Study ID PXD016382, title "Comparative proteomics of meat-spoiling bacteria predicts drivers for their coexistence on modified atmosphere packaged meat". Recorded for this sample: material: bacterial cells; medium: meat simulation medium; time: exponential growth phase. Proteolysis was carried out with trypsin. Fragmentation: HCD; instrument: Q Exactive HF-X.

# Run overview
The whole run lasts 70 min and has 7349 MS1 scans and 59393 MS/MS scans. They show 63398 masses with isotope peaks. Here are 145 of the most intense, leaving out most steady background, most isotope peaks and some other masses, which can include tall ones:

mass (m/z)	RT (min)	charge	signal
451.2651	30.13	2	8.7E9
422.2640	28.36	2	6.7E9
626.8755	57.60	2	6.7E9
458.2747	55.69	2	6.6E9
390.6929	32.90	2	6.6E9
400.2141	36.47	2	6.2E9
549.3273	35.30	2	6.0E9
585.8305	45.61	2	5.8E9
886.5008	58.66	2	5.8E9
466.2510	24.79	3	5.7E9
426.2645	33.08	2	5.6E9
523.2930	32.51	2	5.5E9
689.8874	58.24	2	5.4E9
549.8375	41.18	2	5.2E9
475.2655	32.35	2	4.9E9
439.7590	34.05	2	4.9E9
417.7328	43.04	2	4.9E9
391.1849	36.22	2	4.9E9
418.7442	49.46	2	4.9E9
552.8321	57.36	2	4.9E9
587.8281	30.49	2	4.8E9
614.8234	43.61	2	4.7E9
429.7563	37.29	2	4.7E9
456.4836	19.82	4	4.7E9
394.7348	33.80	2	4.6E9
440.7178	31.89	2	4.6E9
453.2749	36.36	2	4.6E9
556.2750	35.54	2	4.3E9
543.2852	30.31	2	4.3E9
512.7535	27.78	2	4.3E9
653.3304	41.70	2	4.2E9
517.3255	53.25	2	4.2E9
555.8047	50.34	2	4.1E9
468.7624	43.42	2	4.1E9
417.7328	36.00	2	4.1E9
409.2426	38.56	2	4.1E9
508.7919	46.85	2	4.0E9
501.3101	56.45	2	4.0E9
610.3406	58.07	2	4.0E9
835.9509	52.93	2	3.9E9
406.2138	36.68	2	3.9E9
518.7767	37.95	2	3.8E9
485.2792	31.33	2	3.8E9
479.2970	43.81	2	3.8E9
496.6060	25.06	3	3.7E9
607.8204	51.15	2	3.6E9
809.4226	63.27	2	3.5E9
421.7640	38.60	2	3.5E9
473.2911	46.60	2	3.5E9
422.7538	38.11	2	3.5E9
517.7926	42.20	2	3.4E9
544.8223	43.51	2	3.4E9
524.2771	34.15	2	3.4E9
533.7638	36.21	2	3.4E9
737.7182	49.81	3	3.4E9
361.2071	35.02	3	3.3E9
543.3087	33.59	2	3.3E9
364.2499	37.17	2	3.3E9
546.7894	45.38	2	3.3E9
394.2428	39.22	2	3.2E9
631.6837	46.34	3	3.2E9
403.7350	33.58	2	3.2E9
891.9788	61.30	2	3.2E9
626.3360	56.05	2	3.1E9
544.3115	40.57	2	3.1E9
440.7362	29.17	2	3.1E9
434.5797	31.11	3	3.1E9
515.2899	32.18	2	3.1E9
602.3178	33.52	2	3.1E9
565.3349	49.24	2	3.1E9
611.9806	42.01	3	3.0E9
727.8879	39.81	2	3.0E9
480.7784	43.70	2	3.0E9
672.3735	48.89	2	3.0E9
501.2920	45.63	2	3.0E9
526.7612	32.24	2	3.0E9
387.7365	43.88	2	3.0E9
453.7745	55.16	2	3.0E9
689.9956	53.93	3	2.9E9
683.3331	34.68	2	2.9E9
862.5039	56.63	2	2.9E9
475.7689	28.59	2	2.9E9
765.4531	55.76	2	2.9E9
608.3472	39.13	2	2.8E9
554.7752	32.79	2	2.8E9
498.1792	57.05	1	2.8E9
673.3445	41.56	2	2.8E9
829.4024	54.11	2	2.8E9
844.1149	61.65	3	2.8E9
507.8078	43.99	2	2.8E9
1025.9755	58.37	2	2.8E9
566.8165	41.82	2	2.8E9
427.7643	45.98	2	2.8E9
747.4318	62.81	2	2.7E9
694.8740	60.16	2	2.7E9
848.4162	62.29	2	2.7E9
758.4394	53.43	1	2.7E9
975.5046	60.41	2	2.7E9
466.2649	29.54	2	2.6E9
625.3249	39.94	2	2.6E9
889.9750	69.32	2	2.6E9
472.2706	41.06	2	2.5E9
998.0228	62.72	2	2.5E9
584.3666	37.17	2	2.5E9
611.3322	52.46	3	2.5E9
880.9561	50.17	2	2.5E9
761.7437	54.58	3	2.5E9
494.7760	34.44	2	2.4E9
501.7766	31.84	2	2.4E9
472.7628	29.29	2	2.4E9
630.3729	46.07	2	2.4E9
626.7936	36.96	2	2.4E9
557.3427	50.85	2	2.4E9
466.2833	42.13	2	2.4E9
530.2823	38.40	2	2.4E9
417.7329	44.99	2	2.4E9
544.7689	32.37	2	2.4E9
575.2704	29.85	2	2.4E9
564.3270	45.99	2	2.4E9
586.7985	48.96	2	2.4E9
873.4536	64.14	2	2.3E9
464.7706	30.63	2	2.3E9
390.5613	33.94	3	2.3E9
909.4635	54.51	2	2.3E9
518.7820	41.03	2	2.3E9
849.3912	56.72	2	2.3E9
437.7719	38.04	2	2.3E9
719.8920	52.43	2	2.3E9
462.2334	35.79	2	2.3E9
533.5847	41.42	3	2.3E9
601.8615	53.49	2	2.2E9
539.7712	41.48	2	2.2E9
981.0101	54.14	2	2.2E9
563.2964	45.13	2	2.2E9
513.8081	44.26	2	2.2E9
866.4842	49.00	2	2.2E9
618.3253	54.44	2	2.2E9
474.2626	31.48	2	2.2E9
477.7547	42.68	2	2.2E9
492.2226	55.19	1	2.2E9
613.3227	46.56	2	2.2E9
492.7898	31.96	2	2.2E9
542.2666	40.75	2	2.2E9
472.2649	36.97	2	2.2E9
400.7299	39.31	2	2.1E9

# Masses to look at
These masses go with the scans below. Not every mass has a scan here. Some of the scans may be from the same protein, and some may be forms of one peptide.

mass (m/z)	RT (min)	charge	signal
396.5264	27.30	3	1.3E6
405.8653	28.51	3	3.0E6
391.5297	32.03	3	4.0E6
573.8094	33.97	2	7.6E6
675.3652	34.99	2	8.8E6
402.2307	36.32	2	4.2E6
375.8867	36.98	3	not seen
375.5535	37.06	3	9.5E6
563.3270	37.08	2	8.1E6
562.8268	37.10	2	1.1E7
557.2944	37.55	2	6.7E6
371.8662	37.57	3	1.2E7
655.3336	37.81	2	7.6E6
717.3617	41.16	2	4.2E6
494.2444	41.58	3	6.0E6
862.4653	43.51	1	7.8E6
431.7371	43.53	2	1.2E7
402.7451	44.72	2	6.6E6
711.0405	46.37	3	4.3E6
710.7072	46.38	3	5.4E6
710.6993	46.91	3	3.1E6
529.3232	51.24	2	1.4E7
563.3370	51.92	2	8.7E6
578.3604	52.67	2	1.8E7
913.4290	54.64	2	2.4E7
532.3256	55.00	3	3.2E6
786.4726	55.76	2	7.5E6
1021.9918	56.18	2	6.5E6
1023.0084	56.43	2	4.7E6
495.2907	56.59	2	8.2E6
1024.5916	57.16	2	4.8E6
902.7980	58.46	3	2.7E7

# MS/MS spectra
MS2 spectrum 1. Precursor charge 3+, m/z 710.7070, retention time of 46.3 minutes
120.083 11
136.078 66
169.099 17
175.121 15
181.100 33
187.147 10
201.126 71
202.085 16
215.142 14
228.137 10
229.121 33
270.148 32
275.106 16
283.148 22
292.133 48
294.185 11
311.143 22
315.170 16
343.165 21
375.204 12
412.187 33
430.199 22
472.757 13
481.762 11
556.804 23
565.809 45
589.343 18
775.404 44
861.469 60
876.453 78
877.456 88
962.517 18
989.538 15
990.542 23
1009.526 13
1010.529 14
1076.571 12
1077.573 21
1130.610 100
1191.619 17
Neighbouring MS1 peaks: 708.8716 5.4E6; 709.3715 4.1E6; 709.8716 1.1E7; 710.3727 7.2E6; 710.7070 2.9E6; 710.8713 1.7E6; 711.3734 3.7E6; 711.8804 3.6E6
Peptide: no reliable match

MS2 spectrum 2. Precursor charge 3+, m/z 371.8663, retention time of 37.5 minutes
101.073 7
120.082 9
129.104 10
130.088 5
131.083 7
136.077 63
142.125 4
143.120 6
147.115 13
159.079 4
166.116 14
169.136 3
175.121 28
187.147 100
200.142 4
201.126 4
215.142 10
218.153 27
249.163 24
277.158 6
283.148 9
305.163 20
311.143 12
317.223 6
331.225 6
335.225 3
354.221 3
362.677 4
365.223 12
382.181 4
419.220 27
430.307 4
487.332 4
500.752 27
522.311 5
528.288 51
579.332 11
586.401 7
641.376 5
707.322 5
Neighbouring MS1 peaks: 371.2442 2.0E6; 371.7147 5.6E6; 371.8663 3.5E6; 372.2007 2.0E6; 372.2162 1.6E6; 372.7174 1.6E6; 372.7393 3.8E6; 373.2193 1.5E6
Peptide: LYLDYDRR
P(correct): 0.99
Source protein: Bacteriocin immunity protein (C122C_0059, A0ABP2B9Q8)
Fragment annotation: 136.077 (imm Y) | 166.116 (y2++) | 175.121 (y1) | 249.163 (a2) | 277.158 (b2) | 305.163 (y4++) | 331.225 (y2) | 362.677 (y5++) | 419.220 (y6++) | 500.752 (y7++) | 707.322 (y5-NH3)

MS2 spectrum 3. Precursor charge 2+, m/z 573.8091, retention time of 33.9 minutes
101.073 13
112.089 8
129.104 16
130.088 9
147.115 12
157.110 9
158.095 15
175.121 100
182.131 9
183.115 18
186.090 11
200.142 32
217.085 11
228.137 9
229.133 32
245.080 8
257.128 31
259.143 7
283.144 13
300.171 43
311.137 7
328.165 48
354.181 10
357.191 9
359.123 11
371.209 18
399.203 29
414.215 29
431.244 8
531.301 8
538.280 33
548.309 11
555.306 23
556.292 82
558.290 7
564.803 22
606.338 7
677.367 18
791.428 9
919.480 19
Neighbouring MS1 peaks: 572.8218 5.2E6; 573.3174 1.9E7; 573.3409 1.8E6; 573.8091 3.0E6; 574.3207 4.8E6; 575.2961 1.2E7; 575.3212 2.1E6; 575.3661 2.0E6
Peptide: QVGANASLQMK
P(correct): 0.90
Source protein: Deoxyribose-specific ABC transporter, permease protein (C122C_1066, A0ABM9V4P5)
Fragment annotation: 101.073 (a1) | 129.104 (y1-H2O) | 130.088 (y1-NH3) | 147.115 (y1) | 200.142 (a2) | 228.137 (b2) | 564.803 (prec-H2O++) | 606.338 (y5) | 677.367 (y6) | 791.428 (y7) | 919.480 (y9)

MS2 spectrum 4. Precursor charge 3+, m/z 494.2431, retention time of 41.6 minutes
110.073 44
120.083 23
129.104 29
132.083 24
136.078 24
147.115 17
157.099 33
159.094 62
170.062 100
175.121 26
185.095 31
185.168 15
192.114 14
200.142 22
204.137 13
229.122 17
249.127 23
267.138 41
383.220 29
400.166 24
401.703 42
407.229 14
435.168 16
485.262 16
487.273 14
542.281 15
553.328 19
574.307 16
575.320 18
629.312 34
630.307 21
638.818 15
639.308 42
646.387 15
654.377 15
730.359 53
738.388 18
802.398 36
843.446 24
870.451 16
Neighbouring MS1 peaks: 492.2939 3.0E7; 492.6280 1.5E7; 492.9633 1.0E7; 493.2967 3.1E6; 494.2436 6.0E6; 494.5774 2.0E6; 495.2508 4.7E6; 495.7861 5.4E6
Peptide: WQEGHLTSGFYR
P(correct): 0.90
Source protein: 23S rRNA (Uracil(1939)-C(5))-methyltransferase RlmD (rlmD, A0A9Q3XTB7)
Fragment annotation: 110.073 (imm H) | 120.083 (imm F) | 136.078 (imm Y) | 159.094 (imm W) | 175.121 (y1) | 485.262 (y3) | 542.281 (y4) | 629.312 (y5) | 638.818 (y11-H2O++) | 639.308 (y11-NH3++) | 730.359 (y6) | 843.446 (y7)

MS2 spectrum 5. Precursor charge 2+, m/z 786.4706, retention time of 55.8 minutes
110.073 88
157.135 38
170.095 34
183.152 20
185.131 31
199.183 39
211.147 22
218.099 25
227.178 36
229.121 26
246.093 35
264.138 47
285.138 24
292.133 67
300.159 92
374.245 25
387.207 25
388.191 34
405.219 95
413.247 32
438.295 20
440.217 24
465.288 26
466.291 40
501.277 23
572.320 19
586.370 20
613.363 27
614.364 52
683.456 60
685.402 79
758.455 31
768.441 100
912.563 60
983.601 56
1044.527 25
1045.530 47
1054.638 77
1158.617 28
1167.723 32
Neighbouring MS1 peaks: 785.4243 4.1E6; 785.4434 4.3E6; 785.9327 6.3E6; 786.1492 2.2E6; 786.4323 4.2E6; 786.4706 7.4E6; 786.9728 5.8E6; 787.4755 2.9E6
Peptide: QYLIAAGTAPLVNLK
P(correct): 0.99
Source protein: 23S rRNA (Uracil(1939)-C(5))-methyltransferase RlmD (rlmD, A0A9Q3XTB7)
Fragment annotation: 264.138 (a2) | 292.133 (b2) | 374.245 (y3) | 387.207 (b3-H2O) | 388.191 (b3-NH3) | 405.219 (b3) | 501.277 (b4-NH3) | 572.320 (b5-NH3) | 683.456 (y6) | 912.563 (y9) | 983.601 (y10) | 1054.638 (y11) | 1167.723 (y12)

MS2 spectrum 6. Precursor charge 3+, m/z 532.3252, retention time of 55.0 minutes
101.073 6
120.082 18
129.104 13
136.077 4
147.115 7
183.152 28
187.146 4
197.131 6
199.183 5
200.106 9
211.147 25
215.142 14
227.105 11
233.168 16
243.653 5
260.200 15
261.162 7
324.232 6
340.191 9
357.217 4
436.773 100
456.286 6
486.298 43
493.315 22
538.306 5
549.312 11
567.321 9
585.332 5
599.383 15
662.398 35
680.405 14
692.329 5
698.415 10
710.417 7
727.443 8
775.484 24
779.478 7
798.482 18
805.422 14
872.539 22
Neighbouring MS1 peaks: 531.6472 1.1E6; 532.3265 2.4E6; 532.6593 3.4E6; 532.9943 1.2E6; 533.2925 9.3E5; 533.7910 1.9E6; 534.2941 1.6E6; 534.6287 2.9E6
Peptide: EIVKDIVAQLPEIK
P(correct): 0.99
Source protein: 23S rRNA (Uracil(1939)-C(5))-methyltransferase RlmD (rlmD, A0A9Q3XTB7)
Fragment annotation: 101.073 (imm Q) | 129.104 (y1-H2O) | 147.115 (y1) | 215.142 (a2) | 243.653 (y4++) | 260.200 (y2) | 340.191 (int(LPE)) | 357.217 (int(KDI)) | 456.286 (int(IVKD)) | 486.298 (y4) | 567.321 (b5-H2O) | 585.332 (b5) | 599.383 (y5) | 680.405 (b6-H2O) | 698.415 (b6) | 710.417 (y6-NH3) | 727.443 (y6) | 779.478 (b7-H2O) | 798.482 (y7)

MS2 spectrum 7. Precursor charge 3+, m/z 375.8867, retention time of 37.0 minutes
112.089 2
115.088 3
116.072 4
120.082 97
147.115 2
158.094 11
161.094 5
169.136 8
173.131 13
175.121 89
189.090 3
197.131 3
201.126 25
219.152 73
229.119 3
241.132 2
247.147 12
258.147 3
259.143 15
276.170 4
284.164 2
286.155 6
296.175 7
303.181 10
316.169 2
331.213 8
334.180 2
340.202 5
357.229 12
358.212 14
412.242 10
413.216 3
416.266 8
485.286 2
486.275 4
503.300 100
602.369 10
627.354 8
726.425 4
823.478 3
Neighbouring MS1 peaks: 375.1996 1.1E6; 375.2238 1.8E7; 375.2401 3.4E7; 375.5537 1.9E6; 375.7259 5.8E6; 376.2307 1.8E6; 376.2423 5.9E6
Peptide: TSLPVTLHEK via the M+1 peak
P(correct): 0.99
Source protein: 23S rRNA (Uracil(1939)-C(5))-methyltransferase RlmD (rlmD, A0A9Q3XTB7)
Fragment annotation: 147.115 (y1) | 161.094 (a2) | 189.090 (b2) | 258.147 (y2-H2O) | 284.164 (b3-H2O) | 412.242 (y7++) | 413.216 (y3) | 503.300 (y9-H2O++) | 627.354 (y5) | 726.425 (y6) | 823.478 (y7)

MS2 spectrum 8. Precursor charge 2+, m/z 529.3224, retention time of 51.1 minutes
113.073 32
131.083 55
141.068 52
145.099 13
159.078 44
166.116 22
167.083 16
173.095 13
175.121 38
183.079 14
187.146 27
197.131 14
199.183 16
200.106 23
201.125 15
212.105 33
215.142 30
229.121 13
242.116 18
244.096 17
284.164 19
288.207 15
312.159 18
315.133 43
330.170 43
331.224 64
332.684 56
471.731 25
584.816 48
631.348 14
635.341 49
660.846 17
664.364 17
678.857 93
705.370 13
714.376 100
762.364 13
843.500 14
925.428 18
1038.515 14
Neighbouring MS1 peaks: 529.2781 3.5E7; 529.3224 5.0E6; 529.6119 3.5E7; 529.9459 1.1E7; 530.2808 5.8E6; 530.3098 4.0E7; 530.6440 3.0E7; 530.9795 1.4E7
Peptide: ITVIIDDIR
P(correct): 0.90
Source protein: 23S rRNA (Uracil(1939)-C(5))-methyltransferase RlmD (rlmD, A0A9Q3XTB7)
Fragment annotation: 175.121 (y1) | 187.146 (a2) | 197.131 (b2-H2O) | 215.142 (b2) | 288.207 (y2) | 631.348 (y5) | 843.500 (y7)

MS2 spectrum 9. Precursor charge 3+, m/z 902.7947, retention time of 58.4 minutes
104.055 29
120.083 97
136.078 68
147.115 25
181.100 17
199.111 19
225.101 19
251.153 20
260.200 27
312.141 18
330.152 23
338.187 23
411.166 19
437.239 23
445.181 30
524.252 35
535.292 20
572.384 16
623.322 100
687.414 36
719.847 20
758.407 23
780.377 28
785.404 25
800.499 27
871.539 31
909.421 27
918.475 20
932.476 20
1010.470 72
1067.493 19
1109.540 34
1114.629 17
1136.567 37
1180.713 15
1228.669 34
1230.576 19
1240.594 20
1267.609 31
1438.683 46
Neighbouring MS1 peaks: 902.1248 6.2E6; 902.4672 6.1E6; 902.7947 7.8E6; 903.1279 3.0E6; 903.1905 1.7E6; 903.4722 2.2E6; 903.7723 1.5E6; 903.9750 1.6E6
Peptide: GSHELVPMTDYFVNDQAIDQAIIK via the M+2 peak
P(correct): 0.99
Source protein: 23S rRNA (Uracil(1939)-C(5))-methyltransferase RlmD (rlmD, A0A9Q3XTB7)
Fragment annotation: 104.055 (imm M) | 120.083 (imm F) | 136.078 (imm Y) | 147.115 (y1) | 225.101 (int(SH)) | 260.200 (y2) | 312.141 (int(PMT-H2O)) | 330.152 (int(PMT)) | 411.166 (b4) | 445.181 (int(PMTD)) | 524.252 (b5) | 572.384 (y5) | 623.322 (b6) | 687.414 (y6) | 800.499 (y7) | 871.539 (y8) | 918.475 (y16-H2O++) | 1067.493 (b10) | 1114.629 (y10) | 1228.669 (y11)

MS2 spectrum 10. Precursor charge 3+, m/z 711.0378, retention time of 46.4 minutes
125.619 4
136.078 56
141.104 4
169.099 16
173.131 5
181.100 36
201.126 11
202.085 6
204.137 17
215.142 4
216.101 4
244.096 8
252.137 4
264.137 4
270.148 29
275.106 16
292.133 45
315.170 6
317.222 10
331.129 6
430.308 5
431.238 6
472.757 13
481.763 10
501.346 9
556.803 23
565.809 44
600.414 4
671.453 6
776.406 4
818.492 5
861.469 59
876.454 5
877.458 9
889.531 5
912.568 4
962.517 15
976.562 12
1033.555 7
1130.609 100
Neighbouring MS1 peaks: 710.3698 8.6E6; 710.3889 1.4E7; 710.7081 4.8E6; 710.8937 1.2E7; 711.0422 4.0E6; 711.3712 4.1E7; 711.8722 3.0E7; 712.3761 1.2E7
Peptide: not identified

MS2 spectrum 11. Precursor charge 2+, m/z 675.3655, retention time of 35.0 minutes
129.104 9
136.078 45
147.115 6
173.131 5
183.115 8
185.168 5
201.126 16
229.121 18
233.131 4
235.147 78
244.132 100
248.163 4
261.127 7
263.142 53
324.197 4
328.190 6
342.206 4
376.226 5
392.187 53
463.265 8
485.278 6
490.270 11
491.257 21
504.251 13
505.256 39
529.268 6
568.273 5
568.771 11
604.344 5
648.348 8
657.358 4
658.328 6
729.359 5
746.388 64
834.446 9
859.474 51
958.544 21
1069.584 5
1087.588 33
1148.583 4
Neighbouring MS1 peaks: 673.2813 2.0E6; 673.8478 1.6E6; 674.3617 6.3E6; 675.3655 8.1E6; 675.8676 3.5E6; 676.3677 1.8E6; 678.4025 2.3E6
Peptide: YVEVIAGQNQTK
P(correct): 0.99
Source protein: DUF1934 domain-containing protein (C122C_1980, A0A9Q3XTY9)
Fragment annotation: 129.104 (y1-H2O) | 136.078 (imm Y) | 147.115 (y1) | 201.126 (int(VE-CO)) | 229.121 (int(VE)) | 235.147 (a2) | 248.163 (y2) | 263.142 (b2) | 324.197 (int(EVI-H2O)) | 328.190 (int(VEV)) | 342.206 (int(EVI)) | 376.226 (y3) | 392.187 (b3) | 490.270 (y4) | 491.257 (b4) | 604.344 (b5) | 658.328 (y6-NH3) | 729.359 (y7-NH3) | 746.388 (y7) | 859.474 (y8) | 958.544 (y9) | 1069.584 (y10-H2O) | 1087.588 (y10)

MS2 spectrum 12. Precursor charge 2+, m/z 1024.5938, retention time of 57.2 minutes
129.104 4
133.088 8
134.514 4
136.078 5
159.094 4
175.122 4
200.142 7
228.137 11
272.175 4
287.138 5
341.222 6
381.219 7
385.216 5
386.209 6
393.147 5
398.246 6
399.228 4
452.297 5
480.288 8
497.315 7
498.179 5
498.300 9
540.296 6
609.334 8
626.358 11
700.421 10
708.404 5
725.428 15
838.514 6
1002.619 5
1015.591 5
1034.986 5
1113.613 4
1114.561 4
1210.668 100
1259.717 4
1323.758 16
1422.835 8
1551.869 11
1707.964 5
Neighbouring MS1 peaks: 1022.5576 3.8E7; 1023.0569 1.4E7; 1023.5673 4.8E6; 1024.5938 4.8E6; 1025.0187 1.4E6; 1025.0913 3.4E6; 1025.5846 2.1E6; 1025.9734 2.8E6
Peptide: QVIGVEVIPGAVADAQINVR
P(correct): 0.99
Source protein: 23S rRNA (Uracil(1939)-C(5))-methyltransferase RlmD (rlmD, A0A9Q3XTB7)
Fragment annotation: 175.122 (y1) | 200.142 (a2) | 228.137 (b2) | 341.222 (b3) | 381.219 (b4-NH3) | 385.216 (int(GVEV)) | 398.246 (b4) | 399.228 (int(IGVE)) | 480.288 (b5-NH3) | 497.315 (b5) | 609.334 (b6-NH3) | 626.358 (b6) | 700.421 (y6) | 708.404 (b7-NH3) | 725.428 (b7) | 838.514 (b8) | 1015.591 (prec-H2O++) | 1113.613 (y11) | 1210.668 (y12) | 1323.758 (y13) | 1422.835 (y14) | 1551.869 (y15) | 1707.964 (y17)

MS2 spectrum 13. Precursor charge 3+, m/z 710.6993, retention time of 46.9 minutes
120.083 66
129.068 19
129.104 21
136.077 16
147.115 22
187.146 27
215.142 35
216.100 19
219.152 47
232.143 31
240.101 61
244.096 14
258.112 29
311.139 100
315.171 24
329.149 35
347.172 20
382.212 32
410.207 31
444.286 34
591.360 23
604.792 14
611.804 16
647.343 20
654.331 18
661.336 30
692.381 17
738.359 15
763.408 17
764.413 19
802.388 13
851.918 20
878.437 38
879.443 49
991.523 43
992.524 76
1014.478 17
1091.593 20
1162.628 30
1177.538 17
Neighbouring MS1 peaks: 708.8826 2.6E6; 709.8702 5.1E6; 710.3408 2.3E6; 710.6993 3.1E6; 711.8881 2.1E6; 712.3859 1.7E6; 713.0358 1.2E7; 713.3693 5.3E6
Peptide: ITGGVVQNLAYSGAHLSDN[Deamidated]GR
P(correct): 0.85
Alternative assignments: another sequence or form (confidence 0.15)
Source protein: Phage minor structural protein (C122C_0298, A0A9Q3SWU6)
Fragment annotation: 136.077 (imm Y) | 187.146 (a2) | 215.142 (b2) | 232.143 (y2) | 347.172 (y3) | 738.359 (y14++) | 802.388 (y15++) | 851.918 (y16++) | 1014.478 (y10) | 1177.538 (y11)

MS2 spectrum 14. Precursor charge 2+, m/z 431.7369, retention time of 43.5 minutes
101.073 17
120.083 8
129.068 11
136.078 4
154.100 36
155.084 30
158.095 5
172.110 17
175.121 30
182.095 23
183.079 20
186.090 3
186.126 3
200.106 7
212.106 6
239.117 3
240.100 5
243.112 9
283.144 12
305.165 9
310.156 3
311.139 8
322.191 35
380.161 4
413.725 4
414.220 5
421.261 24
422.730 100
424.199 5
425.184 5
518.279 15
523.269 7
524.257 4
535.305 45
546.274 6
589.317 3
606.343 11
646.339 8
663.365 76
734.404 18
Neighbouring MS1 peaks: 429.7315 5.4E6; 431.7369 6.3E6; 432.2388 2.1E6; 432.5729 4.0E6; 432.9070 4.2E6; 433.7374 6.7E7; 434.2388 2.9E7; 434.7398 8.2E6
Peptide: QQGGAVFR
P(correct): 0.99
Source protein: histidine kinase (RAK27_01990, A0AAW9K1Y0, Carnobacterium maltaromaticum)
Fragment annotation: 101.073 (a1) | 120.083 (imm F) | 129.068 (int(GA)) | 158.095 (y1-NH3) | 175.121 (y1) | 186.090 (int(QG)) | 239.117 (b2-H2O) | 240.100 (b2-NH3) | 243.112 (int(QGG)) | 305.165 (y2-NH3) | 322.191 (y2) | 421.261 (y3) | 422.730 (prec-H2O++) | 424.199 (b5-H2O) | 425.184 (b5-NH3) | 523.269 (b6-H2O) | 524.257 (b6-NH3) | 589.317 (y6-NH3) | 606.343 (y6) | 734.404 (y7)

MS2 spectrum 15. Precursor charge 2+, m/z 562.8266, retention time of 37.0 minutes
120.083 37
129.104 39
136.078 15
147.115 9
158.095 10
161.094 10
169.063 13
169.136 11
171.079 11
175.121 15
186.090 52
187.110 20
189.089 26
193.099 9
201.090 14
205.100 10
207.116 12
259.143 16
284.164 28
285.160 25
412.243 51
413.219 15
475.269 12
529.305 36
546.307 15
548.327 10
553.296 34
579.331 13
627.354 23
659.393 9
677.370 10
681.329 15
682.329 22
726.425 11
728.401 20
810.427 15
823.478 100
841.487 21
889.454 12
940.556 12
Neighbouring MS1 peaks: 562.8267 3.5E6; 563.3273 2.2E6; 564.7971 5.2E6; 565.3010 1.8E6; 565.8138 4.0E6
Peptide: TSLPVTLHEK
P(correct): 0.99
Source protein: 23S rRNA (Uracil(1939)-C(5))-methyltransferase RlmD (rlmD, A0A9Q3XTB7)
Fragment annotation: 129.104 (y1-H2O) | 147.115 (y1) | 161.094 (a2) | 171.079 (b2-H2O) | 189.089 (b2) | 284.164 (b3-H2O) | 412.243 (y7++) | 413.219 (y3) | 548.327 (int(PVTLH)) | 627.354 (y5) | 677.370 (int(PVTLHE)) | 726.425 (y6) | 823.478 (y7)

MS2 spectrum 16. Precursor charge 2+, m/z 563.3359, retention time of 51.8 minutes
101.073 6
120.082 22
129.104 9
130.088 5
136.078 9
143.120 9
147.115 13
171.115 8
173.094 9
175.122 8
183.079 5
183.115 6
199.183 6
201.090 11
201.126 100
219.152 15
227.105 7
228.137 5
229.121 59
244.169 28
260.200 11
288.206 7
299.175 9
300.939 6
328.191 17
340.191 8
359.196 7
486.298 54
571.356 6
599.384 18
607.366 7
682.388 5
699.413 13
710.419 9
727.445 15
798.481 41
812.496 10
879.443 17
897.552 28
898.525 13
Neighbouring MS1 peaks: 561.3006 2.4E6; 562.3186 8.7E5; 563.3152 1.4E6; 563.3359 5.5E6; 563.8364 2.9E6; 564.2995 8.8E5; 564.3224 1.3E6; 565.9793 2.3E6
Against scan 6, this peptide measures about 469.30 Da lighter. The peaks in common include scan 6's y1, y2, y4, y5, y6 and y7. Shifted by that mass: scan 6's b6 to 229.121 (b2 here).
Peptide: DIVAQLPEIK
P(correct): 0.99
Source protein: 23S rRNA (Uracil(1939)-C(5))-methyltransferase RlmD (rlmD, A0A9Q3XTB7)
Fragment annotation: 101.073 (imm Q) | 129.104 (y1-H2O) | 130.088 (y1-NH3) | 143.120 (int(VA-CO)) | 147.115 (y1) | 171.115 (int(VA)) | 201.126 (a2) | 227.105 (int(PE)) | 229.121 (b2) | 260.200 (y2) | 299.175 (int(VAQ)) | 328.191 (b3) | 340.191 (int(LPE)) | 486.298 (y4) | 599.384 (y5) | 710.419 (y6-NH3) | 727.445 (y6) | 798.481 (y7) | 897.552 (y8)

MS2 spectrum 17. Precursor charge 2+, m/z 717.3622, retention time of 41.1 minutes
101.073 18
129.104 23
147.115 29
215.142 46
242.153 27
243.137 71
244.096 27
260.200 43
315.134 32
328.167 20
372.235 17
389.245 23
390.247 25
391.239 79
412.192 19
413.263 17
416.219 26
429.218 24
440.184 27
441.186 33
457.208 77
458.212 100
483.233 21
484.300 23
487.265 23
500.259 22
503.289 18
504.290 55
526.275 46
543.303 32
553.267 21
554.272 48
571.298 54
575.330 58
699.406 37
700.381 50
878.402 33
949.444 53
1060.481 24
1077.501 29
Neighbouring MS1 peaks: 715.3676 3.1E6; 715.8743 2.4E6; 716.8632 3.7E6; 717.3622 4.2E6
Peptide: ELIQATTEMGPDK via the M+1 peak
P(correct): 0.99
Source protein: 23S rRNA (Uracil(1939)-C(5))-methyltransferase RlmD (rlmD, A0A9Q3XTB7)
Fragment annotation: 101.073 (imm Q) | 129.104 (y1-H2O) | 147.115 (y1) | 215.142 (a2) | 243.137 (b2) | 416.219 (y4) | 878.402 (y8) | 949.444 (y9) | 1060.481 (y10-NH3) | 1077.501 (y10)

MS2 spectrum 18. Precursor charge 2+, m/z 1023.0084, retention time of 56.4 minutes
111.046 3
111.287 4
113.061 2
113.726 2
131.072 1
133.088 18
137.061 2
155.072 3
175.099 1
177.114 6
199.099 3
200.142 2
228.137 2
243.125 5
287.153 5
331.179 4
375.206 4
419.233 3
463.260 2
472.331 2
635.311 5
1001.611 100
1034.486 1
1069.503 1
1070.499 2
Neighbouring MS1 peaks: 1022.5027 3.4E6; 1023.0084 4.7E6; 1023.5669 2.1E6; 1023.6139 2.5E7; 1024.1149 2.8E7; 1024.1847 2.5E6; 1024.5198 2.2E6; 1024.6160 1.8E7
Peptide: QVLENYNITAFDPDFEK via the M+2 peak
P(correct): 0.55
Alternative assignments: another sequence or form (confidence 0.45)
Source protein: 23S rRNA (Uracil(1939)-C(5))-methyltransferase RlmD (rlmD, A0A9Q3XTB7), if the peptide is right
Fragment annotation: 200.142 (a2) | 228.137 (b2) | 635.311 (y5) | 1069.503 (y9) | 1070.499 (y9 iso1)

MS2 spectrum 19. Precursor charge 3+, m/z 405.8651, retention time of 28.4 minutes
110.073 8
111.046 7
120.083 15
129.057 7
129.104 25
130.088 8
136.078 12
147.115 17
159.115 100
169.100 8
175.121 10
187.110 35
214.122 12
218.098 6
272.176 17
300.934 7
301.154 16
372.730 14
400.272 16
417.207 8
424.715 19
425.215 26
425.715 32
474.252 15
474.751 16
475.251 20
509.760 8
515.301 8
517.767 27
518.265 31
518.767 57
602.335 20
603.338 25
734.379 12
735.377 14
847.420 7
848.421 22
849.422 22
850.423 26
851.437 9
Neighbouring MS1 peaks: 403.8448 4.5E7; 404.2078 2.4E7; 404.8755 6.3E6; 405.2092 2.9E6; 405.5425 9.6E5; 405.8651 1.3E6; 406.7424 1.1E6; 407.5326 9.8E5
Peptide: DYHQPGEEIK
P(correct): 0.60
Alternative assignments: another sequence or form (confidence 0.40)
Source protein: Sn-glycerol-3-phosphate ABC transporter ATP-binding protein UgpC (ugpC, A0A9Q3XTL7), if the peptide is right
Fragment annotation: 110.073 (imm H) | 130.088 (y1-NH3) | 136.078 (imm Y) | 147.115 (y1)

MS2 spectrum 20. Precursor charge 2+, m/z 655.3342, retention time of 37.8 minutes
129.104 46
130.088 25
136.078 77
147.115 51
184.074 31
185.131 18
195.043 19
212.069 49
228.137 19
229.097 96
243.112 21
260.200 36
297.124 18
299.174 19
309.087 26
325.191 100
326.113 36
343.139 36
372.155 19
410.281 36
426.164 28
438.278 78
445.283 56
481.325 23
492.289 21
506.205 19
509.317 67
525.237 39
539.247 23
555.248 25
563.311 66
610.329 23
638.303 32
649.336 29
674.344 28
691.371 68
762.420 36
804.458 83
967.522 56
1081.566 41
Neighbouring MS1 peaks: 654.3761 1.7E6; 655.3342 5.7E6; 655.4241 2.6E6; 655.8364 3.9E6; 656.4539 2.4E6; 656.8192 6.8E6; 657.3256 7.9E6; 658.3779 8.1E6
Peptide: NNNYLQSSELK
P(correct): 0.99
Source protein: Phage minor structural protein (C122C_0298, A0A9Q3SWU6)
Fragment annotation: 129.104 (y1-H2O) | 130.088 (y1-NH3) | 136.078 (imm Y) | 147.115 (y1) | 212.069 (b2-NH3) | 229.097 (b2) | 260.200 (y2) | 326.113 (b3-NH3) | 343.139 (b3) | 506.205 (b4) | 563.311 (y5) | 674.344 (y6-NH3) | 691.371 (y6) | 804.458 (y7) | 967.522 (y8) | 1081.566 (y9)

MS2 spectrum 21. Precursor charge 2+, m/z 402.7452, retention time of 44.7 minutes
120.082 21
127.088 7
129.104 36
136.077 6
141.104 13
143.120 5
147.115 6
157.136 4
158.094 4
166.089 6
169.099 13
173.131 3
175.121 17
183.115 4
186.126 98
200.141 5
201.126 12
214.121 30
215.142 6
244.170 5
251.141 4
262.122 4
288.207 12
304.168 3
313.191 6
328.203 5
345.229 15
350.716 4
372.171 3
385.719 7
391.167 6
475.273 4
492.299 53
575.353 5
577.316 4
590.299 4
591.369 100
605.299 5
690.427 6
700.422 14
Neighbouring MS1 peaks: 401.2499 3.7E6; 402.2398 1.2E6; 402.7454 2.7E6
Peptide: NVVFGIR
P(correct): 0.99
Source protein: Sn-glycerol-3-phosphate ABC transporter ATP-binding protein UgpC (ugpC, A0A9Q3XTL7)
Fragment annotation: 120.082 (imm F) | 158.094 (y1-NH3) | 175.121 (y1) | 186.126 (a2) | 214.121 (b2) | 288.207 (y2) | 304.168 (int(VFG)) | 313.191 (b3) | 328.203 (y3-NH3) | 345.229 (y3) | 475.273 (y4-NH3) | 492.299 (y4) | 591.369 (y5)

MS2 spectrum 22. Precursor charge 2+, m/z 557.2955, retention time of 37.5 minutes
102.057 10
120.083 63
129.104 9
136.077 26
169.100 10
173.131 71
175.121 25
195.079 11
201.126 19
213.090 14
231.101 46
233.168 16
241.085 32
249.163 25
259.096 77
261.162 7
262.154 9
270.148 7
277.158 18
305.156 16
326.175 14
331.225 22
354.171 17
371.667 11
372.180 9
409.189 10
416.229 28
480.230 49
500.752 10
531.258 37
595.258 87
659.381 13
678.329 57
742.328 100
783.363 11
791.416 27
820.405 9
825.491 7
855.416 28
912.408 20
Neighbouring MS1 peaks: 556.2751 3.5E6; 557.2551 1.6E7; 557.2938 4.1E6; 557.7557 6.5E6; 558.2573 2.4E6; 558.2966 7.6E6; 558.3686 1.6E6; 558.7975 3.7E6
The same neutral mass as scan 2, in a different charge state and at about the same time. Recurring here: scan 2's b2, y1, y2 and y7++.
Peptide: LYLDYDRR
P(correct): 0.90
Source protein: Bacteriocin immunity protein (C122C_0059, A0ABP2B9Q8)
Fragment annotation: 136.077 (imm Y) | 175.121 (y1) | 249.163 (a2) | 277.158 (b2) | 331.225 (y2) | 500.752 (y7++) | 783.363 (b6) | 820.405 (y6-NH3)
Apparently also in the isolation window: EEIFDAM[Oxidation]SR [z=2] - 259.096 (b2) | 262.154 (y2) | 372.180 (b3) | 409.189 (y3) | 480.230 (y4) | 595.258 (y5) | 742.328 (y6) | 855.416 (y7)

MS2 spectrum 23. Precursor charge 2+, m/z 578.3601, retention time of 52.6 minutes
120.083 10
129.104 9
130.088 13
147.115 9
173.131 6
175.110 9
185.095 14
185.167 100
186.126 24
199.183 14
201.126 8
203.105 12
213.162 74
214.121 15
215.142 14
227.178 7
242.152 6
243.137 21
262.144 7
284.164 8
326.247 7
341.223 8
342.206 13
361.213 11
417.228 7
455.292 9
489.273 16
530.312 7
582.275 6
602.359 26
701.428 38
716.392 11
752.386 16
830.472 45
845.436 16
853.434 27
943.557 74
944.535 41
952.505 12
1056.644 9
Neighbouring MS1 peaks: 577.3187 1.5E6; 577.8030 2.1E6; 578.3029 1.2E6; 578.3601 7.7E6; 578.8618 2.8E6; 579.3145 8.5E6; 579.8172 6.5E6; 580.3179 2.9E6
Peptide: VLLEVIQVDK
P(correct): 0.99
Source protein: 23S rRNA (Uracil(1939)-C(5))-methyltransferase RlmD (rlmD, A0A9Q3XTB7)
Fragment annotation: 129.104 (y1-H2O) | 130.088 (y1-NH3) | 147.115 (y1) | 185.167 (a2) | 199.183 (int(LL-CO)) | 213.162 (b2) | 215.142 (int(LE-CO)) | 227.178 (int(LL)) | 242.152 (int(IQ)) | 243.137 (int(LE)) | 262.144 (y2) | 326.247 (b3) | 341.223 (int(VIQ)) | 342.206 (int(LEV)) | 361.213 (y3) | 455.292 (b4) | 489.273 (y4) | 602.359 (y5) | 701.428 (y6) | 830.472 (y7) | 943.557 (y8) | 1056.644 (y9)
Apparently also in the isolation window: NVVEWLAGNR [z=2] - 214.121 (b2) | 417.228 (y4) | 530.312 (y5) | 716.392 (y6) | 845.436 (y7)

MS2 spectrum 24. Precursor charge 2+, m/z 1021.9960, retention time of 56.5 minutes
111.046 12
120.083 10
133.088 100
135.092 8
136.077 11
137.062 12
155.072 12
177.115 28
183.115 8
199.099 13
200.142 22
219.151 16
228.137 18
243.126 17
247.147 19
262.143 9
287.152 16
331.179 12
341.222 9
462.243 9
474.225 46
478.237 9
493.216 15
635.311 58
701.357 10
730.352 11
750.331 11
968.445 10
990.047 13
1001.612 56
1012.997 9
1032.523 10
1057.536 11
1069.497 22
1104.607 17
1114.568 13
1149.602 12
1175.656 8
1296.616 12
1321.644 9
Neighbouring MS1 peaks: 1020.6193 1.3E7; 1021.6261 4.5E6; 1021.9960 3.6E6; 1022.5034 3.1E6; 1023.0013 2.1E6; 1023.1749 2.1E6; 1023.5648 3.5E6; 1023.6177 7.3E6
Peptide: QVLENYNITAFDPDFEK
P(correct): 0.90
Source protein: 23S rRNA (Uracil(1939)-C(5))-methyltransferase RlmD (rlmD, A0A9Q3XTB7)
Fragment annotation: 120.083 (imm F) | 136.077 (imm Y) | 200.142 (a2) | 228.137 (b2) | 341.222 (b3) | 635.311 (y5) | 730.352 (y12++) | 750.331 (y6) | 968.445 (y8) | 1012.997 (prec-H2O++) | 1057.536 (b9-H2O) | 1069.497 (y9) | 1296.616 (y11)
Apparently also in the isolation window: VFMDVETYEQVNLPDDK [z=2] - 247.147 (b2) | 262.143 (y2) | 474.225 (y4) | 493.216 (b4) | 701.357 (y6) | 1321.644 (y11)

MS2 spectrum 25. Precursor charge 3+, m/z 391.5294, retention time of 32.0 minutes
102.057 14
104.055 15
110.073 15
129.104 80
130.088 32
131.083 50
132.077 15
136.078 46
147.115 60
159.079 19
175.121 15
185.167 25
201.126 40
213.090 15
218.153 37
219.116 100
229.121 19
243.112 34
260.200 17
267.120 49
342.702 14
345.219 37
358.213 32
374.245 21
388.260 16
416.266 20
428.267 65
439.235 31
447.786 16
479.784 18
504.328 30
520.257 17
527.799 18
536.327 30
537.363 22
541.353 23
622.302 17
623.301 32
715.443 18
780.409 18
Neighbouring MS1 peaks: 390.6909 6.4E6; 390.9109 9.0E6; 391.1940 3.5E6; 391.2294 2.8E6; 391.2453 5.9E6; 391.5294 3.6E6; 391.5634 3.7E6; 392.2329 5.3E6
Peptide: YMPDGLHPNK via the M+1 peak
P(correct): 0.99
Source protein: Phage minor structural protein (C122C_0298, A0A9Q3SWU6)
Fragment annotation: 104.055 (imm M) | 110.073 (imm H) | 129.104 (y1-H2O) | 130.088 (y1-NH3) | 131.083 (y2++) | 136.078 (imm Y) | 147.115 (y1) | 267.120 (a2) | 358.213 (y3) | 439.235 (y8++) | 520.257 (int(PDGLH)) | 780.409 (y7)

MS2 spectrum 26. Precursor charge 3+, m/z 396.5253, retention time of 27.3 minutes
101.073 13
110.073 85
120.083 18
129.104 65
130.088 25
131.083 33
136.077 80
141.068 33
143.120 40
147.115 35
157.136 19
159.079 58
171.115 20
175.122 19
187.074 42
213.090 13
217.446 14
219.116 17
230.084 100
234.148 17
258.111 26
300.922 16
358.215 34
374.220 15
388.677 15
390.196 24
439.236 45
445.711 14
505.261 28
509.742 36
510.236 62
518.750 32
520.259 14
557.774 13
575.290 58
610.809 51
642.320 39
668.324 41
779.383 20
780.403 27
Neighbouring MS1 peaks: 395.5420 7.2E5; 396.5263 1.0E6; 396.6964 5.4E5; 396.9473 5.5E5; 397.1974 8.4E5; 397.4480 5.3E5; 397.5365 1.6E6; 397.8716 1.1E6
Peptide: YM[Oxidation]PDGLHPNK
P(correct): 0.90
Source protein: Phage minor structural protein (C122C_0298, A0A9Q3SWU6)
Fragment annotation: 110.073 (imm H) | 129.104 (y1-H2O) | 130.088 (y1-NH3) | 131.083 (y2++) | 136.077 (imm Y) | 147.115 (y1) | 358.215 (y3) | 439.236 (y8++) | 520.259 (int(PDGLH))

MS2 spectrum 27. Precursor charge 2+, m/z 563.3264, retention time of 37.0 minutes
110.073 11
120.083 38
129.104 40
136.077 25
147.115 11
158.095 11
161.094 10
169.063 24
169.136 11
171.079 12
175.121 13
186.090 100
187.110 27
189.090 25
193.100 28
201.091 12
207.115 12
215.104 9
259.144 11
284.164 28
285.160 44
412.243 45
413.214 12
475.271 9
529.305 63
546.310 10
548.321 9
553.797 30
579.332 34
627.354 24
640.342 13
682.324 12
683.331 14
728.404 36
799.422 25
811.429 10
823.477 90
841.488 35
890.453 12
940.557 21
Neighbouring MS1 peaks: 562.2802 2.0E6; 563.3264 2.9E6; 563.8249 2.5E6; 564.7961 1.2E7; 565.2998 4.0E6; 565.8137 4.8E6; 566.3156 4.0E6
Peptide: TSLPVTLHEK via the M+1 peak
P(correct): 0.99
Source protein: 23S rRNA (Uracil(1939)-C(5))-methyltransferase RlmD (rlmD, A0A9Q3XTB7)
Fragment annotation: 110.073 (imm H) | 129.104 (y1-H2O) | 147.115 (y1) | 161.094 (a2) | 171.079 (b2-H2O) | 189.090 (b2) | 284.164 (b3-H2O) | 412.243 (y7++) | 627.354 (y5) | 823.477 (y7)

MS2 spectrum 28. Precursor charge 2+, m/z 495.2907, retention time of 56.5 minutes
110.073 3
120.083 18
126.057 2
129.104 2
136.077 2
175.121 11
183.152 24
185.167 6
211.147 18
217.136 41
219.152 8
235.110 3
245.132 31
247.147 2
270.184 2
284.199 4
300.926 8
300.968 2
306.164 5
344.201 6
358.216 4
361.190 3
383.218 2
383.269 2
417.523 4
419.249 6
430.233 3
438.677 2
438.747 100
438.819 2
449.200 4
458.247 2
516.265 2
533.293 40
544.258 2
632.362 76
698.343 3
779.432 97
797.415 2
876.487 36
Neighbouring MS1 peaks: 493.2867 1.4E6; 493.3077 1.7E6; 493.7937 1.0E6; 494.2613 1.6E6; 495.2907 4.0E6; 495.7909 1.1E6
Peptide: LPFVNLMR
P(correct): 0.99
Source protein: Phage minor structural protein (C122C_0298, A0A9Q3SWU6)
Fragment annotation: 120.083 (imm F) | 175.121 (y1) | 183.152 (a2) | 211.147 (b2) | 217.136 (int(PF-CO)) | 219.152 (int(FV-CO)) | 245.132 (int(PF)) | 247.147 (int(FV)) | 306.164 (y2) | 344.201 (int(PFV)) | 358.216 (b3) | 361.190 (int(FVN)) | 419.249 (y3) | 430.233 (y7-NH3++) | 438.747 (y7++) | 458.247 (int(PFVN)) | 516.265 (y4-NH3) | 533.293 (y4) | 632.362 (y5) | 779.432 (y6) | 876.487 (y7)

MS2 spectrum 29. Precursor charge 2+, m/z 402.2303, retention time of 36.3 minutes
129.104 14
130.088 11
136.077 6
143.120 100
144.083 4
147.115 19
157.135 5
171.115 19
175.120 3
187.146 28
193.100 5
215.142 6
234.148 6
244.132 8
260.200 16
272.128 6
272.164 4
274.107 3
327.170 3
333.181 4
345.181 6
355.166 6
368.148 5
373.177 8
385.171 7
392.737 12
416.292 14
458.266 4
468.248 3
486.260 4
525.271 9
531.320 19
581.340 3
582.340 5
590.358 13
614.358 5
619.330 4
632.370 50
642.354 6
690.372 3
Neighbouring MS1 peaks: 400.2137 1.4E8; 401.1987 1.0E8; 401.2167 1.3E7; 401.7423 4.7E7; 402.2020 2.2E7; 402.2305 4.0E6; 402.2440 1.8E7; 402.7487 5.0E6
Peptide: LALNMNK
P(correct): 0.90
Source protein: Sn-glycerol-3-phosphate ABC transporter ATP-binding protein UgpC (ugpC, A0A9Q3XTL7)
Fragment annotation: 129.104 (y1-H2O) | 130.088 (y1-NH3) | 147.115 (y1) | 157.135 (a2) | 244.132 (y2-NH3) | 619.330 (y5) | 690.372 (y6)

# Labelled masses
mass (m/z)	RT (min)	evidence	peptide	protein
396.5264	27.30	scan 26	YM[Oxidation]PDGLHPNK	Phage minor structural protein (A0A9Q3SWU6)
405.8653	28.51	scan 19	DYHQPGEEIK (uncertain)	ugpC, if the peptide is right
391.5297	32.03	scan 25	YMPDGLHPNK via the M+1 peak	Phage minor structural protein (A0A9Q3SWU6)
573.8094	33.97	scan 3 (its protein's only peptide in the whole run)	QVGANASLQMK	Deoxyribose-specific ABC transporter, permease protein (A0ABM9V4P5) (rests on one peptide)
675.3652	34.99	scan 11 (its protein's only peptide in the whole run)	YVEVIAGQNQTK	DUF1934 domain-containing protein (A0A9Q3XTY9) (rests on one peptide)
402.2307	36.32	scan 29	LALNMNK	ugpC
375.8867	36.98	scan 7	TSLPVTLHEK via the M+1 peak	rlmD
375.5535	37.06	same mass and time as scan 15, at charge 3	TSLPVTLHEK	rlmD
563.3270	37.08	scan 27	TSLPVTLHEK via the M+1 peak	rlmD
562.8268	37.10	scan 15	TSLPVTLHEK	rlmD
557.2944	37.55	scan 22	LYLDYDRR	Bacteriocin immunity protein (A0ABP2B9Q8)
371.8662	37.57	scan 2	LYLDYDRR	Bacteriocin immunity protein (A0ABP2B9Q8)
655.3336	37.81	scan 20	NNNYLQSSELK	Phage minor structural protein (A0A9Q3SWU6)
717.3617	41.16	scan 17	ELIQATTEMGPDK via the M+1 peak	rlmD
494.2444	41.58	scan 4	WQEGHLTSGFYR	rlmD
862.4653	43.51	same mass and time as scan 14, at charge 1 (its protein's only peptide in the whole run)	QQGGAVFR	histidine kinase (A0AAW9K1Y0) (rests on one peptide)
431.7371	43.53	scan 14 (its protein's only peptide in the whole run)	QQGGAVFR	histidine kinase (A0AAW9K1Y0) (rests on one peptide)
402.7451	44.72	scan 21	NVVFGIR	ugpC
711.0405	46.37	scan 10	no label	-
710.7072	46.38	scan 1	no label	-
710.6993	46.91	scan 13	ITGGVVQNLAYSGAHLSDN[Deamidated]GR	Phage minor structural protein (A0A9Q3SWU6)
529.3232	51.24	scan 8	ITVIIDDIR	rlmD
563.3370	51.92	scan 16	DIVAQLPEIK	rlmD
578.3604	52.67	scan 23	VLLEVIQVDK	rlmD
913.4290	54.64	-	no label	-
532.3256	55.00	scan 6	EIVKDIVAQLPEIK	rlmD
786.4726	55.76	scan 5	QYLIAAGTAPLVNLK	rlmD
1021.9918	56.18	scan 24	QVLENYNITAFDPDFEK	rlmD
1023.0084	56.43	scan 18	QVLENYNITAFDPDFEK via the M+2 peak (uncertain)	rlmD, if the peptide is right
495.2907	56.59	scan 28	LPFVNLMR	Phage minor structural protein (A0A9Q3SWU6)
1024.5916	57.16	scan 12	QVIGVEVIPGAVADAQINVR	rlmD
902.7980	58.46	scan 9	GSHELVPMTDYFVNDQAIDQAIIK via the M+2 peak	rlmD

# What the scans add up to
- Scans 4, 5, 6, 7, 8, 9, 12, 15, 16, 17, 23, 24 and 27: 11 peptides of 23S rRNA (Uracil(1939)-C(5))-methyltransferase RlmD (rlmD, A0A9Q3XTB7). These scans cover residues 4-22, 48-57, 80-94, 141-152, 154-177, 180-196, 229-242, 333-352 and 395-407 of its 458 residues. Scan 18 may belong here too.
- Scans 13, 20, 25, 26 and 28: 4 peptides of Phage minor structural protein (C122C_0298, A0A9Q3SWU6). These scans cover residues 19-29, 58-78, 186-193 and 208-217 of its 237 residues.
- Scans 21 and 29: 2 peptides of Sn-glycerol-3-phosphate ABC transporter ATP-binding protein UgpC (ugpC, A0A9Q3XTL7). These scans cover residues 280-286 and 348-354 of its 367 residues. Scan 19 may belong here too.